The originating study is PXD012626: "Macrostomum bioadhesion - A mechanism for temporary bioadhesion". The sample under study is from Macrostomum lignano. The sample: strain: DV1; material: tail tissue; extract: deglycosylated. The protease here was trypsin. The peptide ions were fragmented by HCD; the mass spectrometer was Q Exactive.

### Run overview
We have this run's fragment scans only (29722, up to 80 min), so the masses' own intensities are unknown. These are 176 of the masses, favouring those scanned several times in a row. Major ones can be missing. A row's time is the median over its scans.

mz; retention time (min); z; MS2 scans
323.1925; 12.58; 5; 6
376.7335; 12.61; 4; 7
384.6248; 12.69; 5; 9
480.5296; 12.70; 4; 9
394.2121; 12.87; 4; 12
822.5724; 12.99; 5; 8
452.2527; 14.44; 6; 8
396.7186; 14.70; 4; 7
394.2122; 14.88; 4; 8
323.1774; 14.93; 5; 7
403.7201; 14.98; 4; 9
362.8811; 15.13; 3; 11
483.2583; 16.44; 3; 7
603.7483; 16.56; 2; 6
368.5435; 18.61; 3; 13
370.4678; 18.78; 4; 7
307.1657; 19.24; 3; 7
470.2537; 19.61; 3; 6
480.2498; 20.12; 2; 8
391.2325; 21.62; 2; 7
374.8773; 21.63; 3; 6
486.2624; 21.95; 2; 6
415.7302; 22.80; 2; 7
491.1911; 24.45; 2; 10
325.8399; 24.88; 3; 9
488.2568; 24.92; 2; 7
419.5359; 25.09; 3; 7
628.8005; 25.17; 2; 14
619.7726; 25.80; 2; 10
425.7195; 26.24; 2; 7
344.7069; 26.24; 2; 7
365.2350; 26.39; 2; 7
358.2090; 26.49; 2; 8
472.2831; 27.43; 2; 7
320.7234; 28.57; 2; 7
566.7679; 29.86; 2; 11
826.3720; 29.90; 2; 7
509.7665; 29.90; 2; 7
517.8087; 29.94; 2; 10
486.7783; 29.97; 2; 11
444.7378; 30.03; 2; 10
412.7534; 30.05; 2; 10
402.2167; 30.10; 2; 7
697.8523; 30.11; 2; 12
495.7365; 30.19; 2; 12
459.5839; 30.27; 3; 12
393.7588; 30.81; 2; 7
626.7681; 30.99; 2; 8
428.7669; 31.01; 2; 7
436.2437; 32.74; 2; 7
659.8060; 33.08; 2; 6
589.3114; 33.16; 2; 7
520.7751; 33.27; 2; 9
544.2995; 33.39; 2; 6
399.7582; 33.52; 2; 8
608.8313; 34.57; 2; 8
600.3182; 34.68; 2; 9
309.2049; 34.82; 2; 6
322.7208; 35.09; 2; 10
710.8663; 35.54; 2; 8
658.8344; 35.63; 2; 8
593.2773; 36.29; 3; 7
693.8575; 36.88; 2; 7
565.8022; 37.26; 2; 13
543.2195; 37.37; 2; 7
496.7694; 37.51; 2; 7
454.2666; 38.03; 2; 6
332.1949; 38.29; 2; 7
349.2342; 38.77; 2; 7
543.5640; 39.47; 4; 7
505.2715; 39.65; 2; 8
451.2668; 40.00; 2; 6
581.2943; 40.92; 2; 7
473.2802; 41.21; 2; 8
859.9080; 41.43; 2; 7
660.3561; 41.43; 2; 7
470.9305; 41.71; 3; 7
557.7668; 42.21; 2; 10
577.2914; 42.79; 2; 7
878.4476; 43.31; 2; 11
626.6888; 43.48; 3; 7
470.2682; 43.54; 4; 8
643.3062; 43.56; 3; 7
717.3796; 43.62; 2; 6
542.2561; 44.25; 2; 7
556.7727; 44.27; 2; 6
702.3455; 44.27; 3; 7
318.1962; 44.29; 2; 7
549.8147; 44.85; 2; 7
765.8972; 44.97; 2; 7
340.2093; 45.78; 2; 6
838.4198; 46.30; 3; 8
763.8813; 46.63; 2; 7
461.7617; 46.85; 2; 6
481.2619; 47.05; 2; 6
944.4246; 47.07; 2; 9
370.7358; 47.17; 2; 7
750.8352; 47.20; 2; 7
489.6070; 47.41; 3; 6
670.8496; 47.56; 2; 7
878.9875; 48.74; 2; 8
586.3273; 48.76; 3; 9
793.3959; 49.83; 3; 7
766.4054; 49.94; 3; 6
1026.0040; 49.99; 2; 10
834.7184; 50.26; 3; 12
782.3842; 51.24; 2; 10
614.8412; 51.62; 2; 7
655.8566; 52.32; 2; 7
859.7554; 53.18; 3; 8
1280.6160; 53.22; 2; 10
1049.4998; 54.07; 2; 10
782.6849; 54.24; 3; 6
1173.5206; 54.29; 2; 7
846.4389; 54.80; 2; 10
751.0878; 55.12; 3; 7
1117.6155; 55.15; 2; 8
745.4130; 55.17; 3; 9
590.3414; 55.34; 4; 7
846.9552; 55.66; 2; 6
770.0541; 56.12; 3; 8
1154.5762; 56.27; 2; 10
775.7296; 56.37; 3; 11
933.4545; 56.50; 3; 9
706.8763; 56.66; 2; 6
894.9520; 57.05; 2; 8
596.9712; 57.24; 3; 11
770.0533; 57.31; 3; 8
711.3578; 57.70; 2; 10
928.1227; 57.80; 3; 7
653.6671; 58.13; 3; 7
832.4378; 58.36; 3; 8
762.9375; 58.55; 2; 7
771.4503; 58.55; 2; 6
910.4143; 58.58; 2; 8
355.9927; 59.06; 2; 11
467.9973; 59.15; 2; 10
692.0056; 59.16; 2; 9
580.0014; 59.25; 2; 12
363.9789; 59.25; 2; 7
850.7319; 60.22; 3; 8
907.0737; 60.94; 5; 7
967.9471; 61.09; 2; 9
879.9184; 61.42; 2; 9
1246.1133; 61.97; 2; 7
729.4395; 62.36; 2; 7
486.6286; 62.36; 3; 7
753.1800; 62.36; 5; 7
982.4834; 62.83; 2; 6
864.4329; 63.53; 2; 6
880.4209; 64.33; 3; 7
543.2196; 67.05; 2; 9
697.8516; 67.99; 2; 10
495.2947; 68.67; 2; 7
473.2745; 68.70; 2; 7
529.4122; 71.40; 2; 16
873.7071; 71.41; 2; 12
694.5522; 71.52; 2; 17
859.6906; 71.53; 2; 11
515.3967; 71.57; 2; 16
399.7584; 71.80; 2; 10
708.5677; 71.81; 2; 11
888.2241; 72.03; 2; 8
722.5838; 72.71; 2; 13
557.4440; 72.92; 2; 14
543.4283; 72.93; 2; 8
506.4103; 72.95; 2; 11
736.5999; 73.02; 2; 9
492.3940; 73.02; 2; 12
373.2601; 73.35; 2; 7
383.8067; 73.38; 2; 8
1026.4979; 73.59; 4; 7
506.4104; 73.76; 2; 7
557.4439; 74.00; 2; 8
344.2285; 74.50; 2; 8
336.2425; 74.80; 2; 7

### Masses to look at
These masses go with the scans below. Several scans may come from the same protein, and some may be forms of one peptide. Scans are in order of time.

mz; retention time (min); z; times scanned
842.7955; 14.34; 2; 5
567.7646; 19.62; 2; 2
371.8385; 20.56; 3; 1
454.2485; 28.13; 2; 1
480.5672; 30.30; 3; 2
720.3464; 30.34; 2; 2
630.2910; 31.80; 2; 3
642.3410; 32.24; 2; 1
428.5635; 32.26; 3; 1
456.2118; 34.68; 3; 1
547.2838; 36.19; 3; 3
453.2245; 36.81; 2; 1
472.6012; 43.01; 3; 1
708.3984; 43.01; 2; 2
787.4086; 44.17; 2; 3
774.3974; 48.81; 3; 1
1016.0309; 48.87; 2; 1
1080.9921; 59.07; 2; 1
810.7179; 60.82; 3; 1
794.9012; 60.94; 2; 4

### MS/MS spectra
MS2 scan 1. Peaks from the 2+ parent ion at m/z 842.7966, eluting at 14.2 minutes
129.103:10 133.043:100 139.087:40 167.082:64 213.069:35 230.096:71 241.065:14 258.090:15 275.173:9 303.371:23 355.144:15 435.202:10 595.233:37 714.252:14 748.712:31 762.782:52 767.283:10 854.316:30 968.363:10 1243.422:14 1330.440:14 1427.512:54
Peptide matches:
#1 C(cam)PPSDC(cam)NSGDC(cam)C(cam)QK: 0.99
Identified fragments:
y2 275.173
y3 435.202
y4 595.233
y6 767.283
y7 854.316
y8 968.363
y10 1243.422
y11 1330.440
y12 1427.512
y12^2 714.252
y13^2 762.782
b2 258.090
b3 355.144
y1-H2O 129.103
a1 133.043
a2 230.096

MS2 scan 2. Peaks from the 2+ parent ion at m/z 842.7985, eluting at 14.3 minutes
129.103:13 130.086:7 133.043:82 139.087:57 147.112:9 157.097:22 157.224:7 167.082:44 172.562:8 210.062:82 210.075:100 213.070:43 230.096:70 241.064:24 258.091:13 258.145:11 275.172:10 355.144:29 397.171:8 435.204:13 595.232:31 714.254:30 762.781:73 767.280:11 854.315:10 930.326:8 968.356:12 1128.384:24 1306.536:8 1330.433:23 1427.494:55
Same precursor as scan 1 and at about the same time. The peaks in common include scan 1's y4, y6, y7, y8, y11, y12, y12^2 and y13^2.
Peptide matches:
#1 C(cam)PPSDC(cam)NSGDC(cam)C(cam)QK: 0.99
Identified fragments:
y1 147.112
y2 275.172
y3 435.204
y4 595.232
y6 767.280
y7 854.315
y8 968.356
y9 1128.384
y11 1330.433
y12 1427.494
y12^2 714.254
y13^2 762.781
b2 258.091
b3 355.144
y1-H2O 129.103
y1-NH3 130.086
y2-NH3 258.145
a1 133.043
a2 230.096
PPSD internal 397.171

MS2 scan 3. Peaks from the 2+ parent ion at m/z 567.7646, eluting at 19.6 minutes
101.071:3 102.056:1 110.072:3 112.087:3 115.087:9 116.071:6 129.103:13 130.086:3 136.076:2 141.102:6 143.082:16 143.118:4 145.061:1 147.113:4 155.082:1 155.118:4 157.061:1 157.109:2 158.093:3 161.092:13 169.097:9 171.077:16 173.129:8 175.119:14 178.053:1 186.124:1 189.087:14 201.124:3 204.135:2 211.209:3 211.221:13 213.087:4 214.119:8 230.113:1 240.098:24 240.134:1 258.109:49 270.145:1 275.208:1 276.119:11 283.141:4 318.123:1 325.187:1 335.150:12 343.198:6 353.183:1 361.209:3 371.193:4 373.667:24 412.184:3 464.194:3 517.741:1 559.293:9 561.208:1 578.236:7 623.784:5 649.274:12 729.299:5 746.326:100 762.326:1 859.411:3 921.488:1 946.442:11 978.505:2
Peptide matches:
#1 TSSLPANEC(cam)R: 0.99
Identified fragments:
y1 175.119
y2 335.150
y3 464.194
y4 578.236
y5 649.274
y6 746.326
y6^2 373.667
y7 859.411
y8 946.442
b2 189.087
b3 276.119
y1-H2O 157.109
y1-NH3 158.093
y2-NH3 318.123
y4-NH3 561.208
y6-NH3 729.299
b2-H2O 171.077
b3-H2O 258.109
b4-H2O 371.193
a2 161.092
PA-CO internal 141.102
PA internal 169.097
SL-CO internal 173.129
SL internal 201.124
PAN internal 283.141
PANE internal 412.184
E immonium 102.056
R-NH3 immonium 112.087

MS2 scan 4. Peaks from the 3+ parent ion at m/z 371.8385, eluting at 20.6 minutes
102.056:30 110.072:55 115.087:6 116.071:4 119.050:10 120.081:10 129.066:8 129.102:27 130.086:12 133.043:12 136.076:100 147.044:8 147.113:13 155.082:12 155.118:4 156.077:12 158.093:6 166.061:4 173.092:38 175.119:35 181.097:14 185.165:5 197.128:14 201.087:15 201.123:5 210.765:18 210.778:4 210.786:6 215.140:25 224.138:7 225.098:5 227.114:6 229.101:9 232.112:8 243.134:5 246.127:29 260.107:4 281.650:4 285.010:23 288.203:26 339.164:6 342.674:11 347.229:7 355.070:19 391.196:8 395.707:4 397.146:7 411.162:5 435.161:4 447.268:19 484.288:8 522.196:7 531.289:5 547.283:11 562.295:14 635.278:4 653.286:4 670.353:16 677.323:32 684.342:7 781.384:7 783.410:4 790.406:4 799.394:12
Peptide matches:
#1 YC(cam)LDDGSKR: 0.99
Identified fragments:
y1 175.119
y4 447.268
y4^2 224.138
y5 562.295
y5^2 281.650
y6 677.323
y6^2 339.164
y7 790.406
y7^2 395.707
y1-NH3 158.093
C(cam) immonium 133.043
Y immonium 136.076

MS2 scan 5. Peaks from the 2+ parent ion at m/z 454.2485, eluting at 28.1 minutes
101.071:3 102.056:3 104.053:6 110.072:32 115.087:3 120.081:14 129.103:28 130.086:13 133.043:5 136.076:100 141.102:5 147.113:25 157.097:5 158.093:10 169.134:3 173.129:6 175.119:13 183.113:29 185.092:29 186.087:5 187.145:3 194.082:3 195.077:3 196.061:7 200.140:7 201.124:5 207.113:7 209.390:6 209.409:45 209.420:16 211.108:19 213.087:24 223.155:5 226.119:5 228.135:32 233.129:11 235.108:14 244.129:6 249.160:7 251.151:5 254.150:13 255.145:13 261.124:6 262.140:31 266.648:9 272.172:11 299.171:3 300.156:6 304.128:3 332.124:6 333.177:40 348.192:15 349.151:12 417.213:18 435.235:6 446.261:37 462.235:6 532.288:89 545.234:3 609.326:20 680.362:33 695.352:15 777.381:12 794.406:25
Peptide matches:
#1 LNAYLADK: 0.99
Identified fragments:
y1 147.113
y2 262.140
y3 333.177
y4 446.261
y5 609.326
y6 680.362
y7 794.406
b2 228.135
b3 299.171
b4 462.235
y1-H2O 129.103
y1-NH3 130.086
y2-H2O 244.129
y7-NH3 777.381
b2-NH3 211.108
a2 200.140
NA-CO internal 158.093
NA internal 186.087
AY-CO internal 207.113
AY internal 235.108
LAD internal 300.156
AYL internal 348.192
NAY internal 349.151
Y immonium 136.076

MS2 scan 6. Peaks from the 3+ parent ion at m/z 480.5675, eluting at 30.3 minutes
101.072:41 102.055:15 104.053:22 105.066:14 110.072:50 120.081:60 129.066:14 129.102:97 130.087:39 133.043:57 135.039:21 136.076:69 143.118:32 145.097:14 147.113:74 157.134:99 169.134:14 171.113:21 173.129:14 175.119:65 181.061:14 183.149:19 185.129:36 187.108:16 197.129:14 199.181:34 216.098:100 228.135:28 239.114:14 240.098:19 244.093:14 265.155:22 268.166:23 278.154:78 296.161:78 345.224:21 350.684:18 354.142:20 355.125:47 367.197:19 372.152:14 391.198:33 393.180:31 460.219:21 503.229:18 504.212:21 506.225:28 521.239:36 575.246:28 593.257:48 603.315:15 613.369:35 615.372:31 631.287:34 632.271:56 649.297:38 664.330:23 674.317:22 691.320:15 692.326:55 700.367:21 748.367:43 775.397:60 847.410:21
Peptide matches:
#1 KFDDSVVQQDMK: 0.99
Identified fragments:
y1 147.113
y2 278.154
y3 393.180
y4 521.239
y5 649.297
y6 748.367
b3 391.198
b4 506.225
b5 593.257
b6 692.326
y1-H2O 129.102
y1-NH3 130.087
y4-H2O 503.229
y4-NH3 504.212
y5-H2O 631.287
y5-NH3 632.271
b5-H2O 575.246
b6-H2O 674.317
a6 664.330
QQD internal 372.152
Q immonium 101.072
M immonium 104.053
F immonium 120.081

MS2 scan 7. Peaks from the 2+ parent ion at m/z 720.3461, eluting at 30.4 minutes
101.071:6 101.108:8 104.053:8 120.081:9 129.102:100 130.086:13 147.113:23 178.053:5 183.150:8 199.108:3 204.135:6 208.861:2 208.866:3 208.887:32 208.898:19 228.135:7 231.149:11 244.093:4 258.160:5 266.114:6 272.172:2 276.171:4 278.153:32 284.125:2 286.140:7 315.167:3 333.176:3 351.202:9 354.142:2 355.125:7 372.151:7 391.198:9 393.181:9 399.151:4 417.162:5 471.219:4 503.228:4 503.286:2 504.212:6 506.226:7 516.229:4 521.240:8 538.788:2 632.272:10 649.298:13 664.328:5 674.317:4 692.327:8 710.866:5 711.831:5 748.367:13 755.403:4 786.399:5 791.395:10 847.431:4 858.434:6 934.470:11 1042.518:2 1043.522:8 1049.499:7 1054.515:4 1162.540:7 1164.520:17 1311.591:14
The same neutral mass as scan 6, in a different charge state and at about the same time. Shared peaks include scan 6's b4, b6, y1, y2, y3, y4, y5 and y6.
Peptide matches:
#1 KFDDSVVQQDMK: 0.99
Identified fragments:
y1 147.113
y2 278.153
y3 393.181
y4 521.240
y5 649.298
y6 748.367
y7 847.431
y8 934.470
y9 1049.499
y10 1164.520
y11 1311.591
b2 276.171
b3 391.198
b4 506.226
b6 692.327
b7 791.395
b10 1162.540
y1-H2O 129.102
y1-NH3 130.086
y4-H2O 503.228
y4-NH3 504.212
y5-NH3 632.272
b2-H2O 258.160
b6-H2O 674.317
a1 101.108
a6 664.328
precursor-NH3^2 711.831
VQ internal 228.135
QD internal 244.093
QQD internal 372.151
DDSV internal 417.162
VQQD internal 471.219
Q immonium 101.071
M immonium 104.053
F immonium 120.081
Likely interfering peptide: QGPIGQAGPEGLEGK, charge 2, m/z 719.37; its peaks: y2 204.135, y3 333.176, y5 503.286, y8 786.399, y11 1042.518

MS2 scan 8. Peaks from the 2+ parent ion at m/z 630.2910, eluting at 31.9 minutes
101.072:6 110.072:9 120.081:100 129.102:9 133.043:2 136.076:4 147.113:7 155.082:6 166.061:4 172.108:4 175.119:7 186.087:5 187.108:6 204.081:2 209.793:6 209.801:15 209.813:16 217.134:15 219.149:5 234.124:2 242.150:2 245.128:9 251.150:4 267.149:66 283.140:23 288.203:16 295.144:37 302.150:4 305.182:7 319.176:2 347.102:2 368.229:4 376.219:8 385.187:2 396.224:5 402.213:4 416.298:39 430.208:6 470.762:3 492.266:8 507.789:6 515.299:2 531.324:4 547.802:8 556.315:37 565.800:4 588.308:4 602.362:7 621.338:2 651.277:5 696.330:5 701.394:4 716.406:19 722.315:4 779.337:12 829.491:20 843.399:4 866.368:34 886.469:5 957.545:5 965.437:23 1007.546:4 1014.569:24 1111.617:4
Peptide matches:
#1 FFVSGAC(cam)DASAK: 0.99
Identified fragments:
y1 147.113
y3 305.182
y4 376.219
y6 651.277
y7 722.315
y8 779.337
y9 866.368
y10 965.437
b2 295.144
y1-H2O 129.102
a2 267.149
VS internal 187.108
AC(cam)D internal 347.102
F immonium 120.081
C(cam) immonium 133.043
Likely interfering peptide: FPGQLNADLRK, charge 2, m/z 629.85; its peaks: b2 245.128, b3 302.150, y3 416.298, b4 430.208, y4 531.324, y5 602.362, y6 716.406, y7 829.491, b8 843.399, y8 957.545, y9 1014.569, y10 1111.617

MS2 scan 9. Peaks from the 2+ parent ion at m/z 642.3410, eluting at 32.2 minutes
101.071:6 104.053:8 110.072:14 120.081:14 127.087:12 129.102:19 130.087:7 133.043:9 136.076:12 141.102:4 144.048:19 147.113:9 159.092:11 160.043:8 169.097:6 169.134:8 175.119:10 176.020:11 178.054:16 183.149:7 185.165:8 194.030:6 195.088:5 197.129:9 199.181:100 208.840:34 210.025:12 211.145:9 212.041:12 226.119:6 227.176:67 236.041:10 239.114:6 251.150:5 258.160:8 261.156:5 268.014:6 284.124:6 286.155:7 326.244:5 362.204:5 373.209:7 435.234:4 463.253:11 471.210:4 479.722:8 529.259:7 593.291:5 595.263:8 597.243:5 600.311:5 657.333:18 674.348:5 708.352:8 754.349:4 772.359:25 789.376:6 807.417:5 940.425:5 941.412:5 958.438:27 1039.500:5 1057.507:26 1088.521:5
Peptide matches:
#1 LIVWDGHTTNK: 0.99
Identified fragments:
y1 147.113
y2 261.156
y3 362.204
y4 463.253
y5 600.311
y6 657.333
y7 772.359
y8 958.438
y8^2 479.722
y9 1057.507
y9^2 529.259
b2 227.176
b3 326.244
y1-H2O 129.102
y1-NH3 130.087
y7-H2O 754.349
y8-H2O 940.425
y8-NH3 941.412
y8-NH3^2 471.210
y9-H2O 1039.500
a2 199.181
GH internal 195.088
HT internal 239.114
VW-CO internal 258.160
VW internal 286.155
H immonium 110.072
W immonium 159.092

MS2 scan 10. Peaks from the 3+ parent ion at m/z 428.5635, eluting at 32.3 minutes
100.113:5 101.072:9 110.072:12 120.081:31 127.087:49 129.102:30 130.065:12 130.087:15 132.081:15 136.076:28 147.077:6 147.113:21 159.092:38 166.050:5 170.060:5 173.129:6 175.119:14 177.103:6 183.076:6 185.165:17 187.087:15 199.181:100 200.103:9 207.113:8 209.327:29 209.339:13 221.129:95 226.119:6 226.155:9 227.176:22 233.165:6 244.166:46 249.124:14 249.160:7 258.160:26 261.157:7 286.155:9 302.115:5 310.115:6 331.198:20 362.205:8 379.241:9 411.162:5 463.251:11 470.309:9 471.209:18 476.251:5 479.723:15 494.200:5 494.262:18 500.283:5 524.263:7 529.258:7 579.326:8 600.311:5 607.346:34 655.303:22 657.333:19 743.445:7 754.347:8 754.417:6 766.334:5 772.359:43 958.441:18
The same neutral mass as scan 9, at another charge and at about the same time. Shared peaks include scan 9's y3, y4, y5, y6, y7, y8, y8^2 and y9^2.
Peptide matches:
#1 LIVWDGHTTNK: 0.99
Identified fragments:
y1 147.113
y2 261.157
y3 362.205
y4 463.251
y5 600.311
y6 657.333
y7 772.359
y8 958.441
y8^2 479.723
y9^2 529.258
b2 227.176
y1-H2O 129.102
y1-NH3 130.087
y7-H2O 754.347
y8-NH3^2 471.209
a2 199.181
DGH internal 310.115
DGHT internal 411.162
H immonium 110.072
W immonium 159.092

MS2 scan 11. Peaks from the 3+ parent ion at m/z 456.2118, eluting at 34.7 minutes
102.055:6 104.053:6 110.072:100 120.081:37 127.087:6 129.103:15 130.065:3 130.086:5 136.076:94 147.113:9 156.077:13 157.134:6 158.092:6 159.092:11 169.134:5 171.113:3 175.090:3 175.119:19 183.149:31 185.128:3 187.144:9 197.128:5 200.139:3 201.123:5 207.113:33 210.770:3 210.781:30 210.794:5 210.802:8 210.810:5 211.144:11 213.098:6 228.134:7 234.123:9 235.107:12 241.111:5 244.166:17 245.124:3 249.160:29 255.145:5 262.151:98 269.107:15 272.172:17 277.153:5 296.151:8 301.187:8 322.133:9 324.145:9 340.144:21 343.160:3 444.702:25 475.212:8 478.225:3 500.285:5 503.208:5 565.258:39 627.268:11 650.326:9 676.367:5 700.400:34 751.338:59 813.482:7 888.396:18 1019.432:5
Peptide matches:
#1 IYAMHWSTDSR: 0.99
Identified fragments:
y1 175.119
y2 262.151
y4 478.225
y5 565.258
y6 751.338
y7 888.396
y7^2 444.702
y8 1019.432
y10^2 627.268
b2 277.153
y1-NH3 158.092
y2-NH3 245.124
a2 249.160
YA-CO internal 207.113
YA internal 235.107
MH-CO internal 241.111
MH internal 269.107
HW-CO internal 296.151
HW internal 324.145
AMH internal 340.144
YAMH internal 503.208
M immonium 104.053
H immonium 110.072
Y immonium 136.076
W immonium 159.092

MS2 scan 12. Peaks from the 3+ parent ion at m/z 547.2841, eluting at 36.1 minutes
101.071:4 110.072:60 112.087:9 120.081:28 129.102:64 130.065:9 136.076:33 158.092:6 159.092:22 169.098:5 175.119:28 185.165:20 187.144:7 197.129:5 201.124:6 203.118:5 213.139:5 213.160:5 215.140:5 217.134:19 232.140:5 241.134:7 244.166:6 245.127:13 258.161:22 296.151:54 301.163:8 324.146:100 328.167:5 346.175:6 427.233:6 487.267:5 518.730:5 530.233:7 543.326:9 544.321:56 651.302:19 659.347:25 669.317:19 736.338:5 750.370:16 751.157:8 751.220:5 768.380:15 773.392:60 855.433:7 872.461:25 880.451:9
Peptide matches:
#1 HWPFTVVNDGSRPK: 0.99
Identified fragments:
y2 244.166
y5 544.321
y6 659.347
y7 773.392
y8 872.461
b2 324.146
b5 669.317
b6 768.380
y1-H2O 129.102
y8-NH3 855.433
b5-H2O 651.302
b6-H2O 750.370
a2 296.151
TV internal 201.124
PF-CO internal 217.134
PF internal 245.127
GSR internal 301.163
PFT-H2O internal 328.167
PFT internal 346.175
H immonium 110.072
R-NH3 immonium 112.087
F immonium 120.081
W immonium 159.092

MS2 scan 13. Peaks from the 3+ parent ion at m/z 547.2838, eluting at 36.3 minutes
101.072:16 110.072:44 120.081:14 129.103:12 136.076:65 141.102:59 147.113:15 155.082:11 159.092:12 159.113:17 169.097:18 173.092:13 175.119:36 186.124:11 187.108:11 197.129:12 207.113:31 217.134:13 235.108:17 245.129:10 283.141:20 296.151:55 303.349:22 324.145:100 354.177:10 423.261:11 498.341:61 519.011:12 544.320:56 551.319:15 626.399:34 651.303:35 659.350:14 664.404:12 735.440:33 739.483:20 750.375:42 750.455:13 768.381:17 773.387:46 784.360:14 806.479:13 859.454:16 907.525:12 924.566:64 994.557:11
The same precursor as scan 12 and at about the same time. Recurring here: that scan's b2, b6, y5, y6 and y7.
Peptide matches:
#1 HWPFTVVNDGSRPK: 0.90
Identified fragments:
y1 147.113
y5 544.320
y6 659.350
y7 773.387
b2 324.145
b6 768.381
y1-H2O 129.103
b5-H2O 651.303
b6-H2O 750.375
a2 296.151
H immonium 110.072
F immonium 120.081
W immonium 159.092

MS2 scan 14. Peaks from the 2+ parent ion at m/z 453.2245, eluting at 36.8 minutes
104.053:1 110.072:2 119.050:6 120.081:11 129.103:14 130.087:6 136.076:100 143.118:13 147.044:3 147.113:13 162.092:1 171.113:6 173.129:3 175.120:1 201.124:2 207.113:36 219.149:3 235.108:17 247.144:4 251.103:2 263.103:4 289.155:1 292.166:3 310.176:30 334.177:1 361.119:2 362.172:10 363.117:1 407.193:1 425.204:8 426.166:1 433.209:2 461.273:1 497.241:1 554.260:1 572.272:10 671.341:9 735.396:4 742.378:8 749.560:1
Peptide matches:
#1 YAVFDYK: 0.99
Identified fragments:
y1 147.113
y2 310.176
y3 425.204
y4 572.272
y5 671.341
y6 742.378
b2 235.108
b3 334.177
y1-H2O 129.103
y1-NH3 130.087
y2-H2O 292.166
y3-H2O 407.193
y4-H2O 554.260
a2 207.113
AV-CO internal 143.118
AV internal 171.113
VF-CO internal 219.149
VF internal 247.144
FD internal 263.103
VFD internal 362.172
FDY internal 426.166
AVFD internal 433.209
F immonium 120.081
Y immonium 136.076

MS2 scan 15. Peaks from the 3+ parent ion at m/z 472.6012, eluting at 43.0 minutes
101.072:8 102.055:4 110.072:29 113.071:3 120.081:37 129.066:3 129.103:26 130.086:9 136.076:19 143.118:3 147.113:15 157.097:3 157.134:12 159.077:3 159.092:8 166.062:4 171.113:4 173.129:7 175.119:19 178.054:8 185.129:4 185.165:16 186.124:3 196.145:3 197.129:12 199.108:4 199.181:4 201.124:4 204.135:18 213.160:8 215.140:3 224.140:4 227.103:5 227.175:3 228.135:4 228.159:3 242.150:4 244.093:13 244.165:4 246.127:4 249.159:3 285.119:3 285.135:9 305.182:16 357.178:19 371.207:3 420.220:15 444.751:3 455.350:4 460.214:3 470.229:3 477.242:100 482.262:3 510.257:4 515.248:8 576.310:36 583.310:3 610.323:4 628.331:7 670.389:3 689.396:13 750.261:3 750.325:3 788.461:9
Peptide matches:
#1 ASINEIVLVGGSTR: 0.99
Identified fragments:
y1 175.119
y4 420.220
y5 477.242
y6 576.310
y7 689.396
y8 788.461
b2 159.077
b5 515.248
b6 628.331
y5-NH3 460.214
b6-H2O 610.323
a3 244.165
INE internal 357.178
E immonium 102.055

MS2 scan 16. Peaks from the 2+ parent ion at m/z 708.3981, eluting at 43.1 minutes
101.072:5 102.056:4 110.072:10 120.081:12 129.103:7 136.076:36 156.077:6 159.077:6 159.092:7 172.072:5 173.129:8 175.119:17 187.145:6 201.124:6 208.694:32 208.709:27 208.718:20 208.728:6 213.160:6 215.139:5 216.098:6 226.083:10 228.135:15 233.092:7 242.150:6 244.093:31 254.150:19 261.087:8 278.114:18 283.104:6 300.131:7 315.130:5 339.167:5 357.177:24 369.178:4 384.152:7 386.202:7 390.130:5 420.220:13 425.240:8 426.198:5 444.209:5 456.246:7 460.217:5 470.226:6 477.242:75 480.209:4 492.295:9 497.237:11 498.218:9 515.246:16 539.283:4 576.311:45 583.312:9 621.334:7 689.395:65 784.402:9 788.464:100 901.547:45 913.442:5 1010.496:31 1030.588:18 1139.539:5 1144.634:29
The same neutral mass as scan 15, at another charge and at about the same time. The peaks in common include that scan's b2, b5, y1, y4, y5, y6, y7 and y8.
Peptide matches:
#1 ASINEIVLVGGSTR: 0.99
Identified fragments:
y1 175.119
y4 420.220
y5 477.242
y6 576.311
y7 689.395
y8 788.464
y9 901.547
y10 1030.588
y11 1144.634
b2 159.077
b4 386.202
b5 515.246
y5-NH3 460.217
b3-H2O 254.150
b4-NH3 369.178
b5-H2O 497.237
b5-NH3 498.218
SI-CO internal 173.129
SI internal 201.124
IV internal 213.160
NE-CO internal 216.098
NE-H2O internal 226.083
IN internal 228.135
NE internal 244.093
INE-H2O internal 339.167
INE internal 357.177
SINE internal 444.209
NEIV internal 456.246
E immonium 102.056
Likely interfering peptide: YNEPEYEGIFR, charge 2, m/z 708.83; its peaks: b2 278.114, y4 492.295, y5 621.334, y6 784.402, y7 913.442, y8 1010.496, y9 1139.539

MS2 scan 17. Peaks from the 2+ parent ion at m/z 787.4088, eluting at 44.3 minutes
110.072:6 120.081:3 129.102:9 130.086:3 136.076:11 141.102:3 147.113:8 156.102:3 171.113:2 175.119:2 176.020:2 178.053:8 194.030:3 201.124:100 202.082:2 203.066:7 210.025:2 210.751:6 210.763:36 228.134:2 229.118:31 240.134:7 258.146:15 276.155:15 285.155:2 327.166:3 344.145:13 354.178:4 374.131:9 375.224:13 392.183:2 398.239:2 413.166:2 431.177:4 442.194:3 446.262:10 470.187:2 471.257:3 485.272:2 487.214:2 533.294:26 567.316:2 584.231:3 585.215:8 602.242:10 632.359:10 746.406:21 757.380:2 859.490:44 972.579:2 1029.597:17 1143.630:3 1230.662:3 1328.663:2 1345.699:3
Peptide matches:
#1 DIDSNGILNVSAVEK: 0.99
Identified fragments:
y1 147.113
y2 276.155
y3 375.224
y4 446.262
y5 533.294
y6 632.359
y7 746.406
y8 859.490
y9 972.579
y10 1029.597
y11 1143.630
y12 1230.662
y13 1345.699
b2 229.118
b3 344.145
b4 431.177
b6 602.242
y1-H2O 129.102
y1-NH3 130.086
y2-H2O 258.146
y13-NH3 1328.663
b4-H2O 413.166
b6-H2O 584.231
b6-NH3 585.215
a2 201.124
GI internal 171.113
SN internal 202.082
DS internal 203.066
LN internal 228.134
NGI internal 285.155
DSNG internal 374.131
NGIL internal 398.239

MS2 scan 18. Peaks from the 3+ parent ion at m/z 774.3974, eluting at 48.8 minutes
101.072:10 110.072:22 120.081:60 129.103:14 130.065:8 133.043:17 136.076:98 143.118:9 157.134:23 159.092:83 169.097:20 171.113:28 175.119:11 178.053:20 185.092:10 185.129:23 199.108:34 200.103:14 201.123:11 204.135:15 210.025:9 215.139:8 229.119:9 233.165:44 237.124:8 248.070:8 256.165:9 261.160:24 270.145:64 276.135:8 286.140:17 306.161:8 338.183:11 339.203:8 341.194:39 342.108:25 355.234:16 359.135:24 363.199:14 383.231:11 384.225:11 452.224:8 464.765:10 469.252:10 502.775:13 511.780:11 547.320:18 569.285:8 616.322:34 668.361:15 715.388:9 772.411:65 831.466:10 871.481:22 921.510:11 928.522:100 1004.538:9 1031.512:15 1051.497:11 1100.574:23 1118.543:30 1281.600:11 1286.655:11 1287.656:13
Peptide matches:
#1 TPAIGIDLGTTYSC(cam)VGVFQHGK: 0.90
Identified fragments:
y2 204.135
y3 341.194
y4 469.252
y5 616.322
y6 715.388
y7 772.411
y8 871.481
y9 1031.512
y10 1118.543
y11 1281.600
b2 199.108
b3 270.145
b4 383.231
b7 668.361
y1-H2O 129.103
y4-NH3 452.224
b10-H2O 921.510
a2 171.113
a4 355.234
AI-CO internal 157.134
PA internal 169.097
AI internal 185.129
ID-CO internal 201.123
ID internal 229.119
SC(cam) internal 248.070
VGV internal 256.165
FQ internal 276.135
GID internal 286.140
PAIG internal 339.203
Q immonium 101.072
H immonium 110.072
F immonium 120.081
C(cam) immonium 133.043
Y immonium 136.076
Likely interfering peptide: IFWGDPGQVALSTR, charge 2, m/z 773.91; its peaks: y1 175.119, b2 261.160, y3 363.199, y5 547.320, y8 831.466, y9 928.522, y11 1100.574, y12 1286.655

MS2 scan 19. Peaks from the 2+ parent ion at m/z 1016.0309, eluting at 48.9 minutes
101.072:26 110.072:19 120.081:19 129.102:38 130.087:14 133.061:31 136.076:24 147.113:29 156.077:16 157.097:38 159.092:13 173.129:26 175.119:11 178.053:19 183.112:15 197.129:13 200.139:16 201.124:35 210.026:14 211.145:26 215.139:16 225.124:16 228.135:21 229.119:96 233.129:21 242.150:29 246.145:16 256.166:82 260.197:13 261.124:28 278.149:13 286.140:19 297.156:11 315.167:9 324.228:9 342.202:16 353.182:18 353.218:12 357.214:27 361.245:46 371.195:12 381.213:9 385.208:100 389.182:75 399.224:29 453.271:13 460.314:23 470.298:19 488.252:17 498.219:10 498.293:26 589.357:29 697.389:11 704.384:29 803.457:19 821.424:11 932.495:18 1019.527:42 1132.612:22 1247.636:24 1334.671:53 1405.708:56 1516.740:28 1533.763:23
Peptide matches:
#1 GVVEIQASDLSEVDEVTIK: 0.99
Identified fragments:
y1 147.113
y2 260.197
y3 361.245
y4 460.314
y5 589.357
y6 704.384
y7 803.457
y8 932.495
y9 1019.527
y10 1132.612
y11 1247.636
y12 1334.671
y13 1405.708
y14 1533.763
b2 157.097
b3 256.166
b4 385.208
b5 498.293
b7 697.389
y1-NH3 130.087
y14-NH3 1516.740
a2 129.102
a4 357.214
a5 470.298
LS-CO internal 173.129
LS-H2O internal 183.112
TI-H2O internal 197.129
LS internal 201.124
TI internal 215.139
VE internal 229.119
IQ internal 242.150
VEI internal 342.202
EIQ-H2O internal 353.182
EIQ internal 371.195
Q immonium 101.072

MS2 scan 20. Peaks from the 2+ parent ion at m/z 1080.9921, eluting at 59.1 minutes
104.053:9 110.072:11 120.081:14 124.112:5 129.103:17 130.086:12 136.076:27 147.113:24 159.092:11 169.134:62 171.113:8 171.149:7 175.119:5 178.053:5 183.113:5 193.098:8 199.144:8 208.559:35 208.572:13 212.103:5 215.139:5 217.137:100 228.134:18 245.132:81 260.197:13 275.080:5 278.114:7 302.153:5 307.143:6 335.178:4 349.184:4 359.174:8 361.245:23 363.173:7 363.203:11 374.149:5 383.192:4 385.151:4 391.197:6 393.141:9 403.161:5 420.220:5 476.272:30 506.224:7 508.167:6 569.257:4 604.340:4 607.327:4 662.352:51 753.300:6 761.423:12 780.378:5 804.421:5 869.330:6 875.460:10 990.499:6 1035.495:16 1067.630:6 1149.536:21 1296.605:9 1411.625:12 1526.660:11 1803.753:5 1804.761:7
Peptide matches:
#1 LMLGGYDDFNC(cam)NVWDTLK: 0.99
Identified fragments:
y1 147.113
y2 260.197
y3 361.245
y4 476.272
y5 662.352
y6 761.423
y7 875.460
y8 1035.495
y9 1149.536
y10 1296.605
y11 1411.625
y12 1526.660
y15 1803.753
b2 245.132
y1-H2O 129.103
y1-NH3 130.086
a2 217.137
LG internal 171.113
TL internal 215.139
LGG internal 228.134
NC(cam) internal 275.080
GGY internal 278.114
MLG internal 302.153
MLGG internal 359.174
C(cam)NV internal 374.149
WDT-H2O internal 385.151
LGGY internal 391.197
GGYD internal 393.141
WDT internal 403.161
M immonium 104.053
F immonium 120.081
Y immonium 136.076
W immonium 159.092
y15 13C 1804.761

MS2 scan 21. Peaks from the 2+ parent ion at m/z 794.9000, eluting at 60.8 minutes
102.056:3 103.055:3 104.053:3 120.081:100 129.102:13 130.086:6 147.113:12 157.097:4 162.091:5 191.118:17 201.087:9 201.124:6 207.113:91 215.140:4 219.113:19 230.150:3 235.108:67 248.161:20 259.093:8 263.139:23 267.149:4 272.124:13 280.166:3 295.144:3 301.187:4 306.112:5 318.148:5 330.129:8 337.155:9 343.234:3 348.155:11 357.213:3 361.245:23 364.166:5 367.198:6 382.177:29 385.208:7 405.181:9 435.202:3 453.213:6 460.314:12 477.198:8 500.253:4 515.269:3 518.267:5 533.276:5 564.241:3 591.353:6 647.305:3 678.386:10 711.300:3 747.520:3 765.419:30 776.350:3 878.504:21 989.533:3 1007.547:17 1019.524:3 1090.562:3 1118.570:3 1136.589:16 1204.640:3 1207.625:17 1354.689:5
Peptide matches:
#1 SFFAEEISSMVLTK: 0.99
Identified fragments:
y1 147.113
y2 248.161
y3 361.245
y4 460.314
y5 591.353
y6 678.386
y7 765.419
y8 878.504
y9 1007.547
y10 1136.589
y11 1207.625
y12 1354.689
b2 235.108
b3 382.177
b4 453.213
b6 711.300
y1-H2O 129.102
y1-NH3 130.086
y2-H2O 230.150
y3-H2O 343.234
y9-H2O 989.533
y10-H2O 1118.570
b3-H2O 364.166
b4-H2O 435.202
b5-H2O 564.241
a2 207.113
FA-CO internal 191.118
AE internal 201.087
IS internal 201.124
LT internal 215.140
FA internal 219.113
EE internal 259.093
FF-CO internal 267.149
FF internal 295.144
SSM internal 306.112
SMV internal 318.148
AEE internal 330.129
FAE internal 348.155
SSMV internal 405.181
FAEE internal 477.198
E immonium 102.056
M immonium 104.053
F immonium 120.081
Likely interfering peptide: GVDILADAVSITMGPK, charge 2, m/z 793.93; its peaks: b2 157.097, b3 272.124, y3 301.187, b4 385.208, y5 533.276

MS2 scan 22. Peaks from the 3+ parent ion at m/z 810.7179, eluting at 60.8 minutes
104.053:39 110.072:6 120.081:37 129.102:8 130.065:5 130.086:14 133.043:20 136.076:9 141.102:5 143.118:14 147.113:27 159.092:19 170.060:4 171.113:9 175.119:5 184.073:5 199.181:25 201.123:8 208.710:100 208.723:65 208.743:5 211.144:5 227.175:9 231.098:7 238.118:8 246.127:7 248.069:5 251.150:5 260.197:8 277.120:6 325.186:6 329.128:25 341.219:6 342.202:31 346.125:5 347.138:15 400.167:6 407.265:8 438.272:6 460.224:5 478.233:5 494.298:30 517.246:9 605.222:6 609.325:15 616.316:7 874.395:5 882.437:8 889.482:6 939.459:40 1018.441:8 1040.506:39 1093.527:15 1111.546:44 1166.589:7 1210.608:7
Peptide matches:
#1 VSC(cam)LGVTEDGMAVATGSWDSFLK: 0.99
Identified fragments:
y1 147.113
y2 260.197
y3 407.265
y4 494.298
y5 609.325
y7 882.437
y8 939.459
y9 1040.506
y10 1111.546
y11 1210.608
b3 347.138
b4 460.224
b5 517.246
b6 616.316
b10 1018.441
y1-H2O 129.102
y1-NH3 130.086
y10-H2O 1093.527
b3-H2O 329.128
LG-CO internal 143.118
LG internal 171.113
VT internal 201.123
TE internal 231.098
SC(cam) internal 248.069
TED internal 346.125
M immonium 104.053
F immonium 120.081
C(cam) immonium 133.043
W immonium 159.092

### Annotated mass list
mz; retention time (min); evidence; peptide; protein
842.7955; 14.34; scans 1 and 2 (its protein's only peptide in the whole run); C(cam)PPSDC(cam)NSGDC(cam)C(cam)QK; Uncharacterized protein (A0A267GFI2) (rests on one peptide)
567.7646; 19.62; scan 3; TSSLPANEC(cam)R; ADF-H domain-containing protein (A0A267GWC8)
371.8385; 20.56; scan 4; YC(cam)LDDGSKR; ADF-H domain-containing protein (A0A267GWC8)
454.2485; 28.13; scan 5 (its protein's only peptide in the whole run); LNAYLADK; Uncharacterized protein (A0A267E1T4) (rests on one peptide)
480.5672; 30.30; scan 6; KFDDSVVQQDMK; Heat shock cognate 71 kDa protein (A0A1I8I9V9)
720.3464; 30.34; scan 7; KFDDSVVQQDMK; Heat shock cognate 71 kDa protein (A0A1I8I9V9)
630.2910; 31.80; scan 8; FFVSGAC(cam)DASAK; Guanine nucleotide-binding protein subunit beta (A0A267E725)
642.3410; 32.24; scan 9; LIVWDGHTTNK; Guanine nucleotide-binding protein subunit beta (A0A267E725)
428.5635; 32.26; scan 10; LIVWDGHTTNK; Guanine nucleotide-binding protein subunit beta (A0A267E725)
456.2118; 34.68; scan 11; IYAMHWSTDSR; Guanine nucleotide-binding protein subunit beta (A0A267E725)
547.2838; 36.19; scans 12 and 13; HWPFTVVNDGSRPK; Heat shock cognate 71 kDa protein (A0A1I8I9V9)
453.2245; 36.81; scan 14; YAVFDYK; ADF-H domain-containing protein (A0A267GWC8)
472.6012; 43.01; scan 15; ASINEIVLVGGSTR; Heat shock cognate 71 kDa protein (A0A1I8I9V9)
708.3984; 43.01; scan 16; ASINEIVLVGGSTR; Heat shock cognate 71 kDa protein (A0A1I8I9V9)
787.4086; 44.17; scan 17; DIDSNGILNVSAVEK; Heat shock cognate 71 kDa protein (A0A1I8I9V9)
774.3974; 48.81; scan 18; TPAIGIDLGTTYSC(cam)VGVFQHGK; Heat shock cognate 71 kDa protein (A0A1I8I9V9)
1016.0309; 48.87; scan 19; GVVEIQASDLSEVDEVTIK; ADF-H domain-containing protein (A0A267GWC8)
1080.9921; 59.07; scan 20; LMLGGYDDFNC(cam)NVWDTLK; Guanine nucleotide-binding protein subunit beta (A0A267E725)
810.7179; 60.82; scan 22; VSC(cam)LGVTEDGMAVATGSWDSFLK; Guanine nucleotide-binding protein subunit beta (A0A267E725)
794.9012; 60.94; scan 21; SFFAEEISSMVLTK; Heat shock cognate 71 kDa protein (A0A1I8I9V9)

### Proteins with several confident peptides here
- Scans 3, 4, 14 and 19: 4 peptides of ADF-H domain-containing protein (BOX15_Mlig023025g2, A0A267GWC8). These scans cover residues 53-78 and 112-130 of its 137 residues.
- Scans 6, 7, 12, 13, 15, 16, 17, 18 and 21: 6 peptides of Heat shock cognate 71 kDa protein (A0A1I8I9V9). These scans cover residues 4-25, 77-102, 113-126, 329-342 and 479-493 of its 659 residues.
- Scans 8, 9, 10, 11, 20 and 22: 5 peptides of Guanine nucleotide-binding protein subunit beta (BOX15_Mlig021673g1, A0A267E725). These scans cover residues 58-68, 79-89, 198-209, 284-301 and 315-337 of its 340 residues.